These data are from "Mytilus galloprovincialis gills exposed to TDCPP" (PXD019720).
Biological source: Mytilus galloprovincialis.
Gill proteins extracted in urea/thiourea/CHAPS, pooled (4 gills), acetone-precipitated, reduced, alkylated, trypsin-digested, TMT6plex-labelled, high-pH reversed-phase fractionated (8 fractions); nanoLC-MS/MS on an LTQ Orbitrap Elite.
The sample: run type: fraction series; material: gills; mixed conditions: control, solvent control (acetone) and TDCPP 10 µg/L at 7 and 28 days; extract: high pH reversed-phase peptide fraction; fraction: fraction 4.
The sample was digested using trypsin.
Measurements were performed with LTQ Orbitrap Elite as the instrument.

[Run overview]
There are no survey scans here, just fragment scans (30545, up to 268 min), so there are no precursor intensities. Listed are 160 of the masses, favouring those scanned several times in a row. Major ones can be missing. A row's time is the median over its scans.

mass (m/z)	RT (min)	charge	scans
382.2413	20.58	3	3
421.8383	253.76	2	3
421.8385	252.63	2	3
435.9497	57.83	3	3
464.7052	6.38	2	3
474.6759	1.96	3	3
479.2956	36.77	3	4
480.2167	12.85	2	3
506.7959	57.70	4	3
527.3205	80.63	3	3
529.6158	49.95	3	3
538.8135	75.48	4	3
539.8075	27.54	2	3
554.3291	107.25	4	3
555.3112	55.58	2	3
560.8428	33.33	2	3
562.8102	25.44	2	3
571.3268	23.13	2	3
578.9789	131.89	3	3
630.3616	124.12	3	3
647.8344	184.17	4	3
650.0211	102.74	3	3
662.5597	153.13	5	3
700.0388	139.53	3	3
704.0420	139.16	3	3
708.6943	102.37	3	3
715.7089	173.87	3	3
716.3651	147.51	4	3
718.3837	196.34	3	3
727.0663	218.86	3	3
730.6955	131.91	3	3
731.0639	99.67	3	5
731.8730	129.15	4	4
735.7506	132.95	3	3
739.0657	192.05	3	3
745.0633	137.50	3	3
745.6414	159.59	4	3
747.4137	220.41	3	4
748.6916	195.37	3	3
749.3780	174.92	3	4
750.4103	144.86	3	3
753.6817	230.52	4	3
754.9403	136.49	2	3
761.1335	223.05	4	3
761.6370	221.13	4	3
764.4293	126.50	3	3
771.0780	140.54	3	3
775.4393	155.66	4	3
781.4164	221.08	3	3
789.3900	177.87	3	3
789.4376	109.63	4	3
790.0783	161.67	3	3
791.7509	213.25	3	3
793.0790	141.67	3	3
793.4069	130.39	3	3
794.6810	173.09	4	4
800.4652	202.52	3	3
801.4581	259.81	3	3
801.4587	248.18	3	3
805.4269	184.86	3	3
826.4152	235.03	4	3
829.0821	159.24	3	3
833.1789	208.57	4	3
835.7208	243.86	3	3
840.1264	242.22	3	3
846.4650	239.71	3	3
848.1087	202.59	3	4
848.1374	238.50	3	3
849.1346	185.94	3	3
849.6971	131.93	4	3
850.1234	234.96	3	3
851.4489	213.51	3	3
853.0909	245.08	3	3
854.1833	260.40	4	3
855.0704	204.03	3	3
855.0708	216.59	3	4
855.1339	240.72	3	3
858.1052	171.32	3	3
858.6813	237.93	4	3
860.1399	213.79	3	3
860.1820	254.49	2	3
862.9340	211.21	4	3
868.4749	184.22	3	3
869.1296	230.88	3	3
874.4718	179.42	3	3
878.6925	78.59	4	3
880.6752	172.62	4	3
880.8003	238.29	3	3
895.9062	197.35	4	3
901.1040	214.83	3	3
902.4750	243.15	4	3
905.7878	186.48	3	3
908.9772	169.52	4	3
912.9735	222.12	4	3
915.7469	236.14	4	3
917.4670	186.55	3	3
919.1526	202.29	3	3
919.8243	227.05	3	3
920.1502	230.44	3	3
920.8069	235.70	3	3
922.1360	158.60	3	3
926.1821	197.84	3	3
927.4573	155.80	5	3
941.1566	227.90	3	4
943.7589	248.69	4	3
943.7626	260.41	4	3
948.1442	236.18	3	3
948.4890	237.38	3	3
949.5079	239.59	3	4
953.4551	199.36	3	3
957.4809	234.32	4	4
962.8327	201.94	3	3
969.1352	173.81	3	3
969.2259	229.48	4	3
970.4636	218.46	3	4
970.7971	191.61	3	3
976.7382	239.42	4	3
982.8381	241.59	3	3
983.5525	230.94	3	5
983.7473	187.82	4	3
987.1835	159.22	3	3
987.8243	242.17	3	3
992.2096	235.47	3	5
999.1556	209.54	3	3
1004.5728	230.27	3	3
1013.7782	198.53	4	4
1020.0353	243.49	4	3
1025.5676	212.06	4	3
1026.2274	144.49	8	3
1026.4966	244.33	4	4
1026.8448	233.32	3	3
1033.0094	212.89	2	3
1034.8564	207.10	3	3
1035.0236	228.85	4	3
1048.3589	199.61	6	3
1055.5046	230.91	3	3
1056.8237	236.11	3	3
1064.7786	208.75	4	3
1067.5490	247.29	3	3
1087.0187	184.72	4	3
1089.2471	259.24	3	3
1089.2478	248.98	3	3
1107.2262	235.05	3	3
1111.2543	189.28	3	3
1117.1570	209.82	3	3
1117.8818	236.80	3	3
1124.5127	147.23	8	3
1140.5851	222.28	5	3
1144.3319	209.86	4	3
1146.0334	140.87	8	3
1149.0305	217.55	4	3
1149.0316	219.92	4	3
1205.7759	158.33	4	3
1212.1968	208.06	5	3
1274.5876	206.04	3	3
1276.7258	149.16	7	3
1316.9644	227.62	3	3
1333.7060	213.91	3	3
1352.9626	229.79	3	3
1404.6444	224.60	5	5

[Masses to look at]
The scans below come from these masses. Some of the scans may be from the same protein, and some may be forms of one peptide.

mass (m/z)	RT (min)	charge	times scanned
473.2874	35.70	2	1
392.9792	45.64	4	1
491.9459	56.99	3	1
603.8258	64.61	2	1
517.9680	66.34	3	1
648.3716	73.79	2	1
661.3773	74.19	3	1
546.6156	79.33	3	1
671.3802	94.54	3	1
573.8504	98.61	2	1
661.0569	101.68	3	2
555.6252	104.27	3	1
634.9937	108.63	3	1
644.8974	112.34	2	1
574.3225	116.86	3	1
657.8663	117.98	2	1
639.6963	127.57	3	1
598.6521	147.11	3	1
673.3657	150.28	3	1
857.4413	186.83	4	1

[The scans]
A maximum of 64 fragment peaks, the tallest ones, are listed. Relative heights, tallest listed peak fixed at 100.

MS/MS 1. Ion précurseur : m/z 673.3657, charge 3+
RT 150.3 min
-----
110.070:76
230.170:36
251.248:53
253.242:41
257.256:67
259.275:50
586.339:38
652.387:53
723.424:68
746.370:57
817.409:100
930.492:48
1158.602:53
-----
ID: [TMT6plex]-NIEC[Carbamidomethyl]AIIDHAFEK[TMT6plex] (confidence 99%)
What each peak is:
- y3, 652.387
- y4, 723.424
- b3, 586.339
- b4, 746.370
- b5, 817.409
- b6, 930.492
- b8, 1158.602
- imm H, 110.070
- intact tag, 230.170

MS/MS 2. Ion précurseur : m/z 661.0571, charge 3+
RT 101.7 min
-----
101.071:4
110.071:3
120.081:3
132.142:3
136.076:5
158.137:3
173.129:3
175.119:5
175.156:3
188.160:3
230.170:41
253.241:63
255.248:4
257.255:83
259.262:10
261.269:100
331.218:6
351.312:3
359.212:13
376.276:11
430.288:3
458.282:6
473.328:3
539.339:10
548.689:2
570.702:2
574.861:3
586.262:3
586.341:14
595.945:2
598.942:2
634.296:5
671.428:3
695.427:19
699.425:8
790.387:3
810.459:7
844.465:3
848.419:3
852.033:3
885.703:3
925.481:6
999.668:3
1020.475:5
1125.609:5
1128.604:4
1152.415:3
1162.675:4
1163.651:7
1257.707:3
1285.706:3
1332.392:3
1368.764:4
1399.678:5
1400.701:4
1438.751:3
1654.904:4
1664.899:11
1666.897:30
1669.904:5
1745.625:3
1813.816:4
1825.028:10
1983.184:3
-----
ID: [TMT6plex]-EVQLK[TMT6plex]DDGVYK[TMT6plex] (confidence 99%)
What each peak is:
- y1, 376.276
- y2, 539.339
- y4, 695.427
- y5, 810.459
- y6, 925.481
- b1, 359.212
- b2, 458.282
- b3, 586.341
- b4, 699.425
- a1, 331.218
- a2, 430.288
- a4, 671.428
- imm Q, 101.071
- imm Y, 136.076
- intact tag, 230.170

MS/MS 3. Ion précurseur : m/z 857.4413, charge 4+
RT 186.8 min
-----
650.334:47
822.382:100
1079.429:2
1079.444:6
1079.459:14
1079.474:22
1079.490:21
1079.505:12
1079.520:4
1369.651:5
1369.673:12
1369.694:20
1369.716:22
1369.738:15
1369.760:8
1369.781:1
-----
ID: [TMT6plex]-FTGDGDQEPGIEAGDIIIVLDEK[TMT6plex]EHDR (confidence 60%)
What each peak is:
- y9, 1369.738
- b4, 650.334
- b6, 822.382
- b8, 1079.490

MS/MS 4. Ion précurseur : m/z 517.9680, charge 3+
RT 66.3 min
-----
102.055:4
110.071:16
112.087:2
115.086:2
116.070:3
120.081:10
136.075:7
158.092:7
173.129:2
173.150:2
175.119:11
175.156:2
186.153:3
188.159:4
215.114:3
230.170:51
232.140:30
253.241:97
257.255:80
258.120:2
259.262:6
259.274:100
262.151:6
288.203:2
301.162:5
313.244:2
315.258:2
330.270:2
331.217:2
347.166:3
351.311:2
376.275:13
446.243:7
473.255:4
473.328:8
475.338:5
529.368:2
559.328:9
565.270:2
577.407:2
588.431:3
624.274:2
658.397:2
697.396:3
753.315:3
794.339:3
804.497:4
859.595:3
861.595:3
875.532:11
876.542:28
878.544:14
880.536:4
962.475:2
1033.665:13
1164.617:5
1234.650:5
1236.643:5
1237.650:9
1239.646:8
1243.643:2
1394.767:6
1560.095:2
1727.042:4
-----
ID: [TMT6plex]-K[TMT6plex]VIENYN[Deamidated]GR (confidence 80%)
What each peak is:
- y1, 175.119
- y2, 232.140
- y3, 347.166
- y5, 624.274
- y6, 753.315
- y1-NH3, 158.092
- y2-NH3, 215.114
- imm E, 102.055
- imm R-NH3, 112.087
- imm Y, 136.075
- intact tag, 230.170

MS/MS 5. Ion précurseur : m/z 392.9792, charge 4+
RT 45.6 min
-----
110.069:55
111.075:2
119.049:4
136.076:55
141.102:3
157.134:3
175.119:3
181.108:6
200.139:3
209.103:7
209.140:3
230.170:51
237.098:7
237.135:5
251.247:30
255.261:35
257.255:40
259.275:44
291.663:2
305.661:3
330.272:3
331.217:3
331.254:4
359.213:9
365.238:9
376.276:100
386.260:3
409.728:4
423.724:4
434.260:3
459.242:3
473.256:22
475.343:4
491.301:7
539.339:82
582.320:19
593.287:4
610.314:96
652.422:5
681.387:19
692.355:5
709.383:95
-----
ID: [TMT6plex]-ENHVHAIYK[TMT6plex] (confidence 99%)
What each peak is:
- y1, 376.276
- y2, 539.339
- y3, 652.422
- b1, 359.213
- b2, 473.256
- b3, 610.314
- b3²⁺, 305.661
- b4, 709.383
- b5²⁺, 423.724
- b6²⁺, 459.242
- b3-NH3, 593.287
- b4-NH3, 692.355
- a1, 331.217
- a3, 582.320
- a4, 681.387
- int HA-CO, 181.108
- int HA, 209.103
- int HV-CO, 209.140
- int HV, 237.135
- imm Y, 136.076
- intact tag, 230.170

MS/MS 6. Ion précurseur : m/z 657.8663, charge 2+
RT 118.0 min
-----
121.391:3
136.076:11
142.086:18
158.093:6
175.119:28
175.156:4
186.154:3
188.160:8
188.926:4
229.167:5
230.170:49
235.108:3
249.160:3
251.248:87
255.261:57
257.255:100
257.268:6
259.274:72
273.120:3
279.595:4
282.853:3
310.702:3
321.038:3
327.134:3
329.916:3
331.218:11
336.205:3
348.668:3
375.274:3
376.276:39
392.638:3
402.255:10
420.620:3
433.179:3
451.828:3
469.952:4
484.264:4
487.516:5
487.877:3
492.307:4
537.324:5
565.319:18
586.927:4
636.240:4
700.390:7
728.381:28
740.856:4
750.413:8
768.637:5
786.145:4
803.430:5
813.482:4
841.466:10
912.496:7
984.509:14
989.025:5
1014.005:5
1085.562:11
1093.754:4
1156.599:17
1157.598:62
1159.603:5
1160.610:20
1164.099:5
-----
ID: [TMT6plex]-TAYYIALDR (confidence 99%)
What each peak is:
- y1, 175.119
- y6, 750.413
- y8, 984.509
- b1, 331.218
- b2, 402.255
- b3, 565.319
- b4, 728.381
- b5, 841.466
- b6, 912.496
- y1-NH3, 158.093
- y2-NH3, 273.120
- a3, 537.324
- a4, 700.390
- imm Y, 136.076
- intact tag, 230.170

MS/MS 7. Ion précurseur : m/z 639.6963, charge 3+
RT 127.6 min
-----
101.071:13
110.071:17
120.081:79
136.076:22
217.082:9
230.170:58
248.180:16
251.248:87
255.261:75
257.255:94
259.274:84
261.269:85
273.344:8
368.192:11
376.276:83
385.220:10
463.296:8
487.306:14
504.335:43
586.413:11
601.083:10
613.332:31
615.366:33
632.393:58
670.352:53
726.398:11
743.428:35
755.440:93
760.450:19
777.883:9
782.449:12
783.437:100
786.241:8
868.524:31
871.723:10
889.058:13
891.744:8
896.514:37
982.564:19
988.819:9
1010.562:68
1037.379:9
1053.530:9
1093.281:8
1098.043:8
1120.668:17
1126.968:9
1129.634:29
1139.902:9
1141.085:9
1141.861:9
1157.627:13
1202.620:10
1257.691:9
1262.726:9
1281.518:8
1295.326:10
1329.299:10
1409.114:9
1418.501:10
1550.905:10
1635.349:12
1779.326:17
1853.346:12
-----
ID: IDRLDGIINFQQQK[TMT6plex] (confidence 99%)
What each peak is:
- y1, 376.276
- y2, 504.335
- y3, 632.393
- y4, 760.450
- b3, 385.220
- b5, 613.332
- b6, 670.352
- b7, 783.437
- b8, 896.514
- b9, 1010.562
- b10, 1157.627
- y2-NH3, 487.306
- y3-NH3, 615.366
- y4-NH3, 743.428
- b3-NH3, 368.192
- a7, 755.440
- a8, 868.524
- a9, 982.564
- a10, 1129.634
- imm Q, 101.071
- imm F, 120.081
- intact tag, 230.170

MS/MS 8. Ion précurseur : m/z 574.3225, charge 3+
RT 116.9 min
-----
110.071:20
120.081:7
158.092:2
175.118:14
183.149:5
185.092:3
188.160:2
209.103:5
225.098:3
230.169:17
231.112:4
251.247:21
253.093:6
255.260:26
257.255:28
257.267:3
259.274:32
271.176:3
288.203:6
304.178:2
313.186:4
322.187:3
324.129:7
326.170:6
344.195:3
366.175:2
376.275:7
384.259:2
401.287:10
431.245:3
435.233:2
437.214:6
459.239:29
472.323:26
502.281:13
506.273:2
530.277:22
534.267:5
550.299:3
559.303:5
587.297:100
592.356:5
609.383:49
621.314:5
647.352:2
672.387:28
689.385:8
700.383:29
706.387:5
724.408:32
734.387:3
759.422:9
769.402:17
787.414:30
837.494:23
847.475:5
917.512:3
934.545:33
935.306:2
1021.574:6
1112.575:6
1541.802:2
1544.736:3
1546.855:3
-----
ID: [TMT6plex]-DNAGLSPLDHALIR (confidence 99%)
What each peak is:
- y1, 175.118
- y2, 288.203
- y3, 401.287
- y4, 472.323
- y5, 609.383
- y6, 724.408
- y7, 837.494
- y8, 934.545
- y9, 1021.574
- b2, 459.239
- b3, 530.277
- b4, 587.297
- b5, 700.383
- b6, 787.414
- b9, 1112.575
- y1-NH3, 158.092
- y2-NH3, 271.176
- y3-NH3, 384.259
- y5-NH3, 592.356
- y8-NH3, 917.512
- b6-H2O, 769.402
- a2, 431.245
- a3, 502.281
- a4, 559.303
- a5, 672.387
- a6, 759.422
- int SP, 185.092
- int HA, 209.103
- int DH-CO, 225.098
- int DH, 253.093
- int HAL, 322.187
- int DHA, 324.129
- int PLD, 326.170
- int LDH, 366.175
- int LDHA, 437.214
- int PLDHA, 534.267
- int PLDHAL, 647.352
- imm H, 110.071
- intact tag, 230.169

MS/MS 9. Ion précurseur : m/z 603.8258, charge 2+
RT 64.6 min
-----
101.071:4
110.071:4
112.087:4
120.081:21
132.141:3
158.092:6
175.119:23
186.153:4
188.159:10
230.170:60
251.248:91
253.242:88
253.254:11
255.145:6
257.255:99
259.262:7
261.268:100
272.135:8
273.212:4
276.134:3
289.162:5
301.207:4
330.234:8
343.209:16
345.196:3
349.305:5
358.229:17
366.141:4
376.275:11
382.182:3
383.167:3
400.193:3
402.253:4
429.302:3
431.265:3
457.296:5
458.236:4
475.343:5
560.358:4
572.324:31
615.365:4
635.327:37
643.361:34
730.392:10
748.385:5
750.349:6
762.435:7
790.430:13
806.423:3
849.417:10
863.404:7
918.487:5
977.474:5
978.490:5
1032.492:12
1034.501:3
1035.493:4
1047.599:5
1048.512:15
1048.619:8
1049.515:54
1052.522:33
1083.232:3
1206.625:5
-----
ID: [TMT6plex]-QVDAFQNR (confidence 99%)
What each peak is:
- y1, 175.119
- y2, 289.162
- y5, 635.327
- y6, 750.349
- y7, 849.417
- b1, 358.229
- b2, 457.296
- b3, 572.324
- b4, 643.361
- b5, 790.430
- b6, 918.487
- y1-NH3, 158.092
- y2-NH3, 272.135
- y3-NH3, 400.193
- a1, 330.234
- a2, 429.302
- a4, 615.365
- a5, 762.435
- imm Q, 101.071
- imm R-NH3, 112.087
- imm F, 120.081
- intact tag, 230.170

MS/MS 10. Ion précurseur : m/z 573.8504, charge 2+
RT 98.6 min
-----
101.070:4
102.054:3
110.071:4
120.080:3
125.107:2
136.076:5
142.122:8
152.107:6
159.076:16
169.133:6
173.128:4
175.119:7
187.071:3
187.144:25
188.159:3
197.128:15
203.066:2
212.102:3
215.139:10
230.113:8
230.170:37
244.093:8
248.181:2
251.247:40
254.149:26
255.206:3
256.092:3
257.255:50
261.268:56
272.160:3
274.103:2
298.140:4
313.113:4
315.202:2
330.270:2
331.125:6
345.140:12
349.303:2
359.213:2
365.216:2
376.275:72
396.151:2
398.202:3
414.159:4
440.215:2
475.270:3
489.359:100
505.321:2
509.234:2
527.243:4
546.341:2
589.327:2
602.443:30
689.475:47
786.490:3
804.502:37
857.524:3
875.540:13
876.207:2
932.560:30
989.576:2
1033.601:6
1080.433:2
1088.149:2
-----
ID: LTGADSLLK[TMT6plex] (confidence 99%)
What each peak is:
- y1, 376.275
- y2, 489.359
- y3, 602.443
- y4, 689.475
- y5, 804.502
- y6, 875.540
- y7, 932.560
- y8, 1033.601
- b2, 215.139
- b3, 272.160
- y5-H2O, 786.490
- y6-H2O, 857.524
- b2-H2O, 197.128
- b3-H2O, 254.149
- b5-H2O, 440.215
- b6-H2O, 527.243
- a2, 187.144
- int TG, 159.076
- int AD, 187.071
- int DS, 203.066
- int TGA-H2O, 212.102
- int TGA, 230.113
- int GAD, 244.093
- int ADS-H2O, 256.092
- int ADS, 274.103
- int GADS, 331.125
- int TGAD, 345.140
- intact tag, 230.170

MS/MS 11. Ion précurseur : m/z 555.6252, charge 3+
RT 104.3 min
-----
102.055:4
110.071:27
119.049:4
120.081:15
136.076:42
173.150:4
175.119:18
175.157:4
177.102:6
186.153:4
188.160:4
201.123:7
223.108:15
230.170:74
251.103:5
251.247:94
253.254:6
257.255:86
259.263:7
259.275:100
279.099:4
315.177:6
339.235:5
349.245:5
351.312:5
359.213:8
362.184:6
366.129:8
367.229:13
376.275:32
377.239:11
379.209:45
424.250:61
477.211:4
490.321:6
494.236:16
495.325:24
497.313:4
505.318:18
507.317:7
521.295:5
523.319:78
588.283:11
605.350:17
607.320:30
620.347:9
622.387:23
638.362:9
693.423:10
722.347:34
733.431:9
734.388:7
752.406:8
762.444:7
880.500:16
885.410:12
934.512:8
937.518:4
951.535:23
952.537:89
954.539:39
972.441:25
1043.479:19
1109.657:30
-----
ID: [TMT6plex]-HGVVASYDIDGFR (confidence 99%)
What each peak is:
- y1, 175.119
- y3, 379.209
- y4, 494.236
- y5, 607.320
- y6, 722.347
- y7, 885.410
- y8, 972.441
- y9, 1043.479
- b1, 367.229
- b2, 424.250
- b3, 523.319
- b4, 622.387
- b5, 693.423
- y3-NH3, 362.184
- y4-NH3, 477.211
- b6-H2O, 762.444
- a1, 339.235
- a3, 495.325
- int SYD, 366.129
- imm H, 110.071
- imm F, 120.081
- imm Y, 136.076
- intact tag, 230.170

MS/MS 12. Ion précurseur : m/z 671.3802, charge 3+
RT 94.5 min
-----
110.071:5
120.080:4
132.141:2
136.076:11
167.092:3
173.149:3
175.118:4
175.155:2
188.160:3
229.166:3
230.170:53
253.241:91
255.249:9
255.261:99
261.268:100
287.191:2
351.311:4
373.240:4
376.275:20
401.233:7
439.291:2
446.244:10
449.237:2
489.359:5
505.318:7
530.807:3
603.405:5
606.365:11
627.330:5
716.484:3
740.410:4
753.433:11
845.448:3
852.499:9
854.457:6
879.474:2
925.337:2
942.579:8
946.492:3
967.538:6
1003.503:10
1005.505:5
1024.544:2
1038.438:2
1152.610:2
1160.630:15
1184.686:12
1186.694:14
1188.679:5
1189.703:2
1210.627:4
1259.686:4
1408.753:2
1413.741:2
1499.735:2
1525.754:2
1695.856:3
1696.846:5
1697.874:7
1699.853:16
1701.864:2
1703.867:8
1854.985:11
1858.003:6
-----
ID: [TMT6plex]-TDK[TMT6plex]GGAGDVFTEK[TMT6plex] (confidence 90%)
What each peak is:
- y1, 376.275
- y2, 505.318
- y3, 606.365
- y4, 753.433
- y5, 852.499
- y7, 1024.544
- y9, 1152.610
- b2, 446.244
- b8, 1160.630
- imm F, 120.080
- intact tag, 230.170

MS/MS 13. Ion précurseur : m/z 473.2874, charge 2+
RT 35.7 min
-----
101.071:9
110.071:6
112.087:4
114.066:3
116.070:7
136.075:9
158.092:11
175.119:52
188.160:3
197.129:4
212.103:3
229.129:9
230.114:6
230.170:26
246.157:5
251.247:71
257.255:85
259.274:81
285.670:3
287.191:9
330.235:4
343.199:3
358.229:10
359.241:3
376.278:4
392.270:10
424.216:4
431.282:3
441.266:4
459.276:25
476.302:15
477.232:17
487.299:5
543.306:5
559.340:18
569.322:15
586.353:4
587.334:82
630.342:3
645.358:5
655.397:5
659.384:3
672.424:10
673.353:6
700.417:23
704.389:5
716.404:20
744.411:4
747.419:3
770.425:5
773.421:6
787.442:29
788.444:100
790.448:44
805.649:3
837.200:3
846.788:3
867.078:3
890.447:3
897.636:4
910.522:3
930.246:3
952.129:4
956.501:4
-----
ID: [TMT6plex]-GATQLAR (confidence 99%)
What each peak is:
- y1, 175.119
- y2, 246.157
- y3, 359.241
- y4, 487.299
- y6, 659.384
- b1, 287.191
- b2, 358.229
- b3, 459.276
- b4, 587.334
- b5, 700.417
- y1-NH3, 158.092
- y2-NH3, 229.129
- y5-H2O²⁺, 285.670
- b3-H2O, 441.266
- b4-H2O, 569.322
- a2, 330.235
- a3, 431.282
- a4, 559.340
- a5, 672.424
- int TQL, 343.199
- imm Q, 101.071
- imm R-NH3, 112.087
- intact tag, 230.170

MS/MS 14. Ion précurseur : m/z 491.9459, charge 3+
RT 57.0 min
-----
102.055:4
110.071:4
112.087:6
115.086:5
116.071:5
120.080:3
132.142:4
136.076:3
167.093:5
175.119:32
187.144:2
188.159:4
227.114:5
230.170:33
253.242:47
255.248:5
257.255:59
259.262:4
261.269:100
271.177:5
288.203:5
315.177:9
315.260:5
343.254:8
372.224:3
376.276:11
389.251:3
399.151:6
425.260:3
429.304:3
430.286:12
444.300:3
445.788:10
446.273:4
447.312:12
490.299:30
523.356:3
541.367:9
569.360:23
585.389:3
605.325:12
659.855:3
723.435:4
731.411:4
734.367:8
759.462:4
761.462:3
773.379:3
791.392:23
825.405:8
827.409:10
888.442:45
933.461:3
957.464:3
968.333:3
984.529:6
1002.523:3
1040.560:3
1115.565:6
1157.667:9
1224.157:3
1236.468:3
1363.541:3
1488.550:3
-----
ID: [TMT6plex]-LSRPGEDTTIR (confidence 99%)
What each peak is:
- y1, 175.119
- y2, 288.203
- y3, 389.251
- y4, 490.299
- y5, 605.325
- y6, 734.367
- y7, 791.392
- y8, 888.442
- b1, 343.254
- b2, 430.286
- b7, 984.529
- y2-NH3, 271.177
- y3-NH3, 372.224
- y7-H2O, 773.379
- b3-NH3, 569.360
- b5-NH3, 723.435
- a1, 315.260
- int PGED, 399.151
- imm E, 102.055
- imm R-NH3, 112.087
- intact tag, 230.170

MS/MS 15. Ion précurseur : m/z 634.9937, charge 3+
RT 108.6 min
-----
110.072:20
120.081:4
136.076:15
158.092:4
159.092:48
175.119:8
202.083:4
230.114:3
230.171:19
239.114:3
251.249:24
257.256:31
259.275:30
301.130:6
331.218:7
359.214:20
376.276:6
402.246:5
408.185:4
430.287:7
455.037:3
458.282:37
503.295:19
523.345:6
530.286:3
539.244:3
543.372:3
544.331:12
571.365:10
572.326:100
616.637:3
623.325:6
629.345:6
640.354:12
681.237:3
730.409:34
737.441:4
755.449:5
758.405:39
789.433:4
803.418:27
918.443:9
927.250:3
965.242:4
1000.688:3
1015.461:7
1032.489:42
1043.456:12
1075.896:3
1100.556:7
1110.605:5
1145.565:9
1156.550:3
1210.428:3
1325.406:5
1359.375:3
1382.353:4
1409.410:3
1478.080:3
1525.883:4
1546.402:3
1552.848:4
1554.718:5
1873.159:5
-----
ID: [TMT6plex]-EVNWINDYHTQVR (confidence 99%)
What each peak is:
- y1, 175.119
- y3, 402.246
- y4, 503.295
- y5, 640.354
- y6, 803.418
- y7, 918.443
- y8, 1032.489
- y9, 1145.565
- b1, 359.214
- b2, 458.282
- b3, 572.326
- b4, 758.405
- b7, 1100.556
- y1-NH3, 158.092
- y5-NH3, 623.325
- y8-NH3, 1015.461
- a1, 331.218
- a2, 430.287
- a3, 544.331
- a4, 730.409
- int TQ, 230.114
- int HT, 239.114
- int NW, 301.130
- imm H, 110.072
- imm Y, 136.076
- imm W, 159.092
- intact tag, 230.171

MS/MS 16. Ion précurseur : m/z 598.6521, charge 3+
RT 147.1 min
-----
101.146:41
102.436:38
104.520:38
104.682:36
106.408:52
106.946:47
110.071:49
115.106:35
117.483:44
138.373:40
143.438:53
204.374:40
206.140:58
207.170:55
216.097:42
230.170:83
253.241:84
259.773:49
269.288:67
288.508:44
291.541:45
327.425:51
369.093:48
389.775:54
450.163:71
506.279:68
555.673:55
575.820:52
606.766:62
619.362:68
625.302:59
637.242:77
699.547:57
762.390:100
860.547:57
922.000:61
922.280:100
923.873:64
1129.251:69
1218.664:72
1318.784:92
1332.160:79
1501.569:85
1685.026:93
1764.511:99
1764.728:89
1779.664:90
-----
ID: [TMT6plex]-EFIINDASQVC[Carbamidomethyl]LR (confidence 90%)
What each peak is:
- y6, 762.390
- b2, 506.279
- b3, 619.362
- intact tag, 230.170

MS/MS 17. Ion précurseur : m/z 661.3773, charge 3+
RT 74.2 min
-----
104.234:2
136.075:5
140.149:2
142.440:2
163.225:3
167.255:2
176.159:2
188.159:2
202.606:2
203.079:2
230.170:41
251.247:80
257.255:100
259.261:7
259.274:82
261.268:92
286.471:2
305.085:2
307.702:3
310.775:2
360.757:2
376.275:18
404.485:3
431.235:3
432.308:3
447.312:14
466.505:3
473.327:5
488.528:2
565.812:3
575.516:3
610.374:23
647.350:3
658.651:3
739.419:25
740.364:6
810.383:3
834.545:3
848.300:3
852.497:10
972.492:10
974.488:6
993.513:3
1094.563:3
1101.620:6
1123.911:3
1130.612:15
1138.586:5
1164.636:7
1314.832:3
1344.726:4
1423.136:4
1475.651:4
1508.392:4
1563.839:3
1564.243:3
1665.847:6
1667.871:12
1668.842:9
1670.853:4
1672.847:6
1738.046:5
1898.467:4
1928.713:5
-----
ID: [TMT6plex]-K[TMT6plex]QEGNDIEYAK[TMT6plex] (confidence 99%)
What each peak is:
- y1, 376.275
- y2, 447.312
- y3, 610.374
- y4, 739.419
- y5, 852.497
- y8, 1138.586
- b6, 1130.612
- b6²⁺, 565.812
- imm Y, 136.075
- intact tag, 230.170

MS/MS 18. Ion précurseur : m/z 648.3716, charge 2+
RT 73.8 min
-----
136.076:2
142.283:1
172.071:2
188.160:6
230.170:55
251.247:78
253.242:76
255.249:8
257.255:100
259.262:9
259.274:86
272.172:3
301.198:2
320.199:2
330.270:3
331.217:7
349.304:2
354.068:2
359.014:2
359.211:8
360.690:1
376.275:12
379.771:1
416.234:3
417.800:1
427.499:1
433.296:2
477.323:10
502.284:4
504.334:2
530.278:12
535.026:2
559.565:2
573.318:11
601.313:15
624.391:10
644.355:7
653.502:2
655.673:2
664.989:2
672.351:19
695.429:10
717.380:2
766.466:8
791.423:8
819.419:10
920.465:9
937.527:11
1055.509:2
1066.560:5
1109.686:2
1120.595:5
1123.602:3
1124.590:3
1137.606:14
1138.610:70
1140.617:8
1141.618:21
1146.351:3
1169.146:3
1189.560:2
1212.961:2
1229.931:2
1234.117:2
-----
ID: none found

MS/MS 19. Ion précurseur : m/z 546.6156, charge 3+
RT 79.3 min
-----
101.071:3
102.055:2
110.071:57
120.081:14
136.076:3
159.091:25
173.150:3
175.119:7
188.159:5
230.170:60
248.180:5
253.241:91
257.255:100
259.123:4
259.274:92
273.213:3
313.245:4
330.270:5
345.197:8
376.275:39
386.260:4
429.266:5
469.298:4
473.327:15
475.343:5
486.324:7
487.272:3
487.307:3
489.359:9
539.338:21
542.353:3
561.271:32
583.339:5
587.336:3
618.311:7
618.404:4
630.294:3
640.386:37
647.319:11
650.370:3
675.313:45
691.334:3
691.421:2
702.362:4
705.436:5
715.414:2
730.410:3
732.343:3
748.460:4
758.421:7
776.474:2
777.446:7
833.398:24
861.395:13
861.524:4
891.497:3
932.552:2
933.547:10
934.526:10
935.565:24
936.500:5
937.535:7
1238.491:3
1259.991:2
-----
ID: [TMT6plex]-DTDNWHTYK[TMT6plex] (confidence 99%)
What each peak is:
- y1, 376.275
- y2, 539.338
- y3, 640.386
- y4, 777.446
- y8²⁺, 647.319
- b1, 345.197
- b3, 561.271
- b4, 675.313
- b5, 861.395
- a5, 833.398
- imm H, 110.071
- imm Y, 136.076
- imm W, 159.091
- intact tag, 230.170

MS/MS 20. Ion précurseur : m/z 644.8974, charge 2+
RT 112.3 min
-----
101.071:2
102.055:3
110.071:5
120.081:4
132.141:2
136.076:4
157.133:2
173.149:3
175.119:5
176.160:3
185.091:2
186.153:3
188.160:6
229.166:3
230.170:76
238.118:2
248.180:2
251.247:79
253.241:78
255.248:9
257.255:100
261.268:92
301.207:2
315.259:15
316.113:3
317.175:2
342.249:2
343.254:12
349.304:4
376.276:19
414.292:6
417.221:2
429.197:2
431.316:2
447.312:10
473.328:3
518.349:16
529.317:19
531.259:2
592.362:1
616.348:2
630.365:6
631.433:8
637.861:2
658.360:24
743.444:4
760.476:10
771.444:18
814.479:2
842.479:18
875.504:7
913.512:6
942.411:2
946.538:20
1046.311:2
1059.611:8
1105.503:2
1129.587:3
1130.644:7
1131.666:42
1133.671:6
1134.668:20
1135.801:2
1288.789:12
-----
ID: [TMT6plex]-IADELAAK[TMT6plex] (confidence 99%)
What each peak is:
- y1, 376.276
- y2, 447.312
- y3, 518.349
- y4, 631.433
- y5, 760.476
- y6, 875.504
- y7, 946.538
- b1, 343.254
- b2, 414.292
- b3, 529.317
- b4, 658.360
- b5, 771.444
- b6, 842.479
- b7, 913.512
- y5-NH3, 743.444
- a1, 315.259
- a4, 630.365
- precursor, 1288.789
- int ADE, 316.113
- int ADEL, 429.197
- imm E, 102.055
- intact tag, 230.170

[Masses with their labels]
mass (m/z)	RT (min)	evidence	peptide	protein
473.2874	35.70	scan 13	[TMT6plex]-GATQLAR	Poly [ADP-ribose] polymerase (A0A8B6CYA7)
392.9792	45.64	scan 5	[TMT6plex]-ENHVHAIYK[TMT6plex]	Poly [ADP-ribose] polymerase (A0A8B6CYA7)
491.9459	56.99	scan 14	[TMT6plex]-LSRPGEDTTIR	Poly [ADP-ribose] polymerase (A0A8B6CYA7)
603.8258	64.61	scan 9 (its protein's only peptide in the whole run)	[TMT6plex]-QVDAFQNR	Uncharacterized protein (A0A8B6DTP8) (rests on one peptide)
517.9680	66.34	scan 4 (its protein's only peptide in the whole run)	[TMT6plex]-K[TMT6plex]VIENYN[Deamidated]GR (uncertain)	DUF1330 domain-containing protein (A0A8B6EC95), if the peptide is right (rests on one peptide)
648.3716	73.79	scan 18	no label	-
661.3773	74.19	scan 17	[TMT6plex]-K[TMT6plex]QEGNDIEYAK[TMT6plex]	Glutamate synthase (NADPH/NADH) (A0A8B6CAD4)
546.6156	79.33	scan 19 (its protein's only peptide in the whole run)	[TMT6plex]-DTDNWHTYK[TMT6plex]	DNA topoisomerase 2 (A0A8B6FY98) (rests on one peptide)
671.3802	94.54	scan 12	[TMT6plex]-TDK[TMT6plex]GGAGDVFTEK[TMT6plex]	Poly [ADP-ribose] polymerase (A0A8B6CYA7)
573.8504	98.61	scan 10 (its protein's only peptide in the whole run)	LTGADSLLK[TMT6plex]	Sodium/potassium-transporting ATPase subunit beta (A0A8B6G2E0) (rests on one peptide)
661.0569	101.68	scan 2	[TMT6plex]-EVQLK[TMT6plex]DDGVYK[TMT6plex]	Hemicentin (A0A8B6D6P0)
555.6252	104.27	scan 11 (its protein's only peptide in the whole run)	[TMT6plex]-HGVVASYDIDGFR	DUF1330 domain-containing protein (A0A8B6EC95) (rests on one peptide)
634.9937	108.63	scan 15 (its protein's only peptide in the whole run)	[TMT6plex]-EVNWINDYHTQVR	Xaa-Pro aminopeptidase (A0A8B6FBV0) (rests on one peptide)
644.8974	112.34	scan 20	[TMT6plex]-IADELAAK[TMT6plex]	Glutamate synthase (NADPH/NADH) (A0A8B6CAD4)
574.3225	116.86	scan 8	[TMT6plex]-DNAGLSPLDHALIR	Poly [ADP-ribose] polymerase (A0A8B6CYA7)
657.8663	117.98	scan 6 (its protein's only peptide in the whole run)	[TMT6plex]-TAYYIALDR	Guanine nucleotide exchange factor MSS4 (A0A8B6DZV8) (rests on one peptide)
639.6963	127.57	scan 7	IDRLDGIINFQQQK[TMT6plex]	26S proteasome regulatory subunit N5 (A0A8B6H6R5)
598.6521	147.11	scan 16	[TMT6plex]-EFIINDASQVC[Carbamidomethyl]LR	Poly [ADP-ribose] polymerase (A0A8B6CYA7)
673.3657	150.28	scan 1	[TMT6plex]-NIEC[Carbamidomethyl]AIIDHAFEK[TMT6plex]	Glutamate synthase (NADPH/NADH) (A0A8B6CAD4)
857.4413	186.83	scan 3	[TMT6plex]-FTGDGDQEPGIEAGDIIIVLDEK[TMT6plex]EHDR (uncertain)	DnaJ homolog subfamily A member 1 (A0A8B6BTV6), if the peptide is right

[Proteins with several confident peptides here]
- Scans 1, 17 and 20: 3 peptides of Glutamate synthase (NADPH/NADH) (MGAL_10B036620, A0A8B6CAD4). These scans cover residues 372-384, 521-531 and 672-679 of its 749 residues.
- Scans 5, 8, 12, 13, 14 and 16: 6 peptides of Poly [ADP-ribose] polymerase (MGAL_10B032600, A0A8B6CYA7). These scans cover residues 145-157, 1401-1421, 1799-1818 and 1964-1976 of its 1988 residues.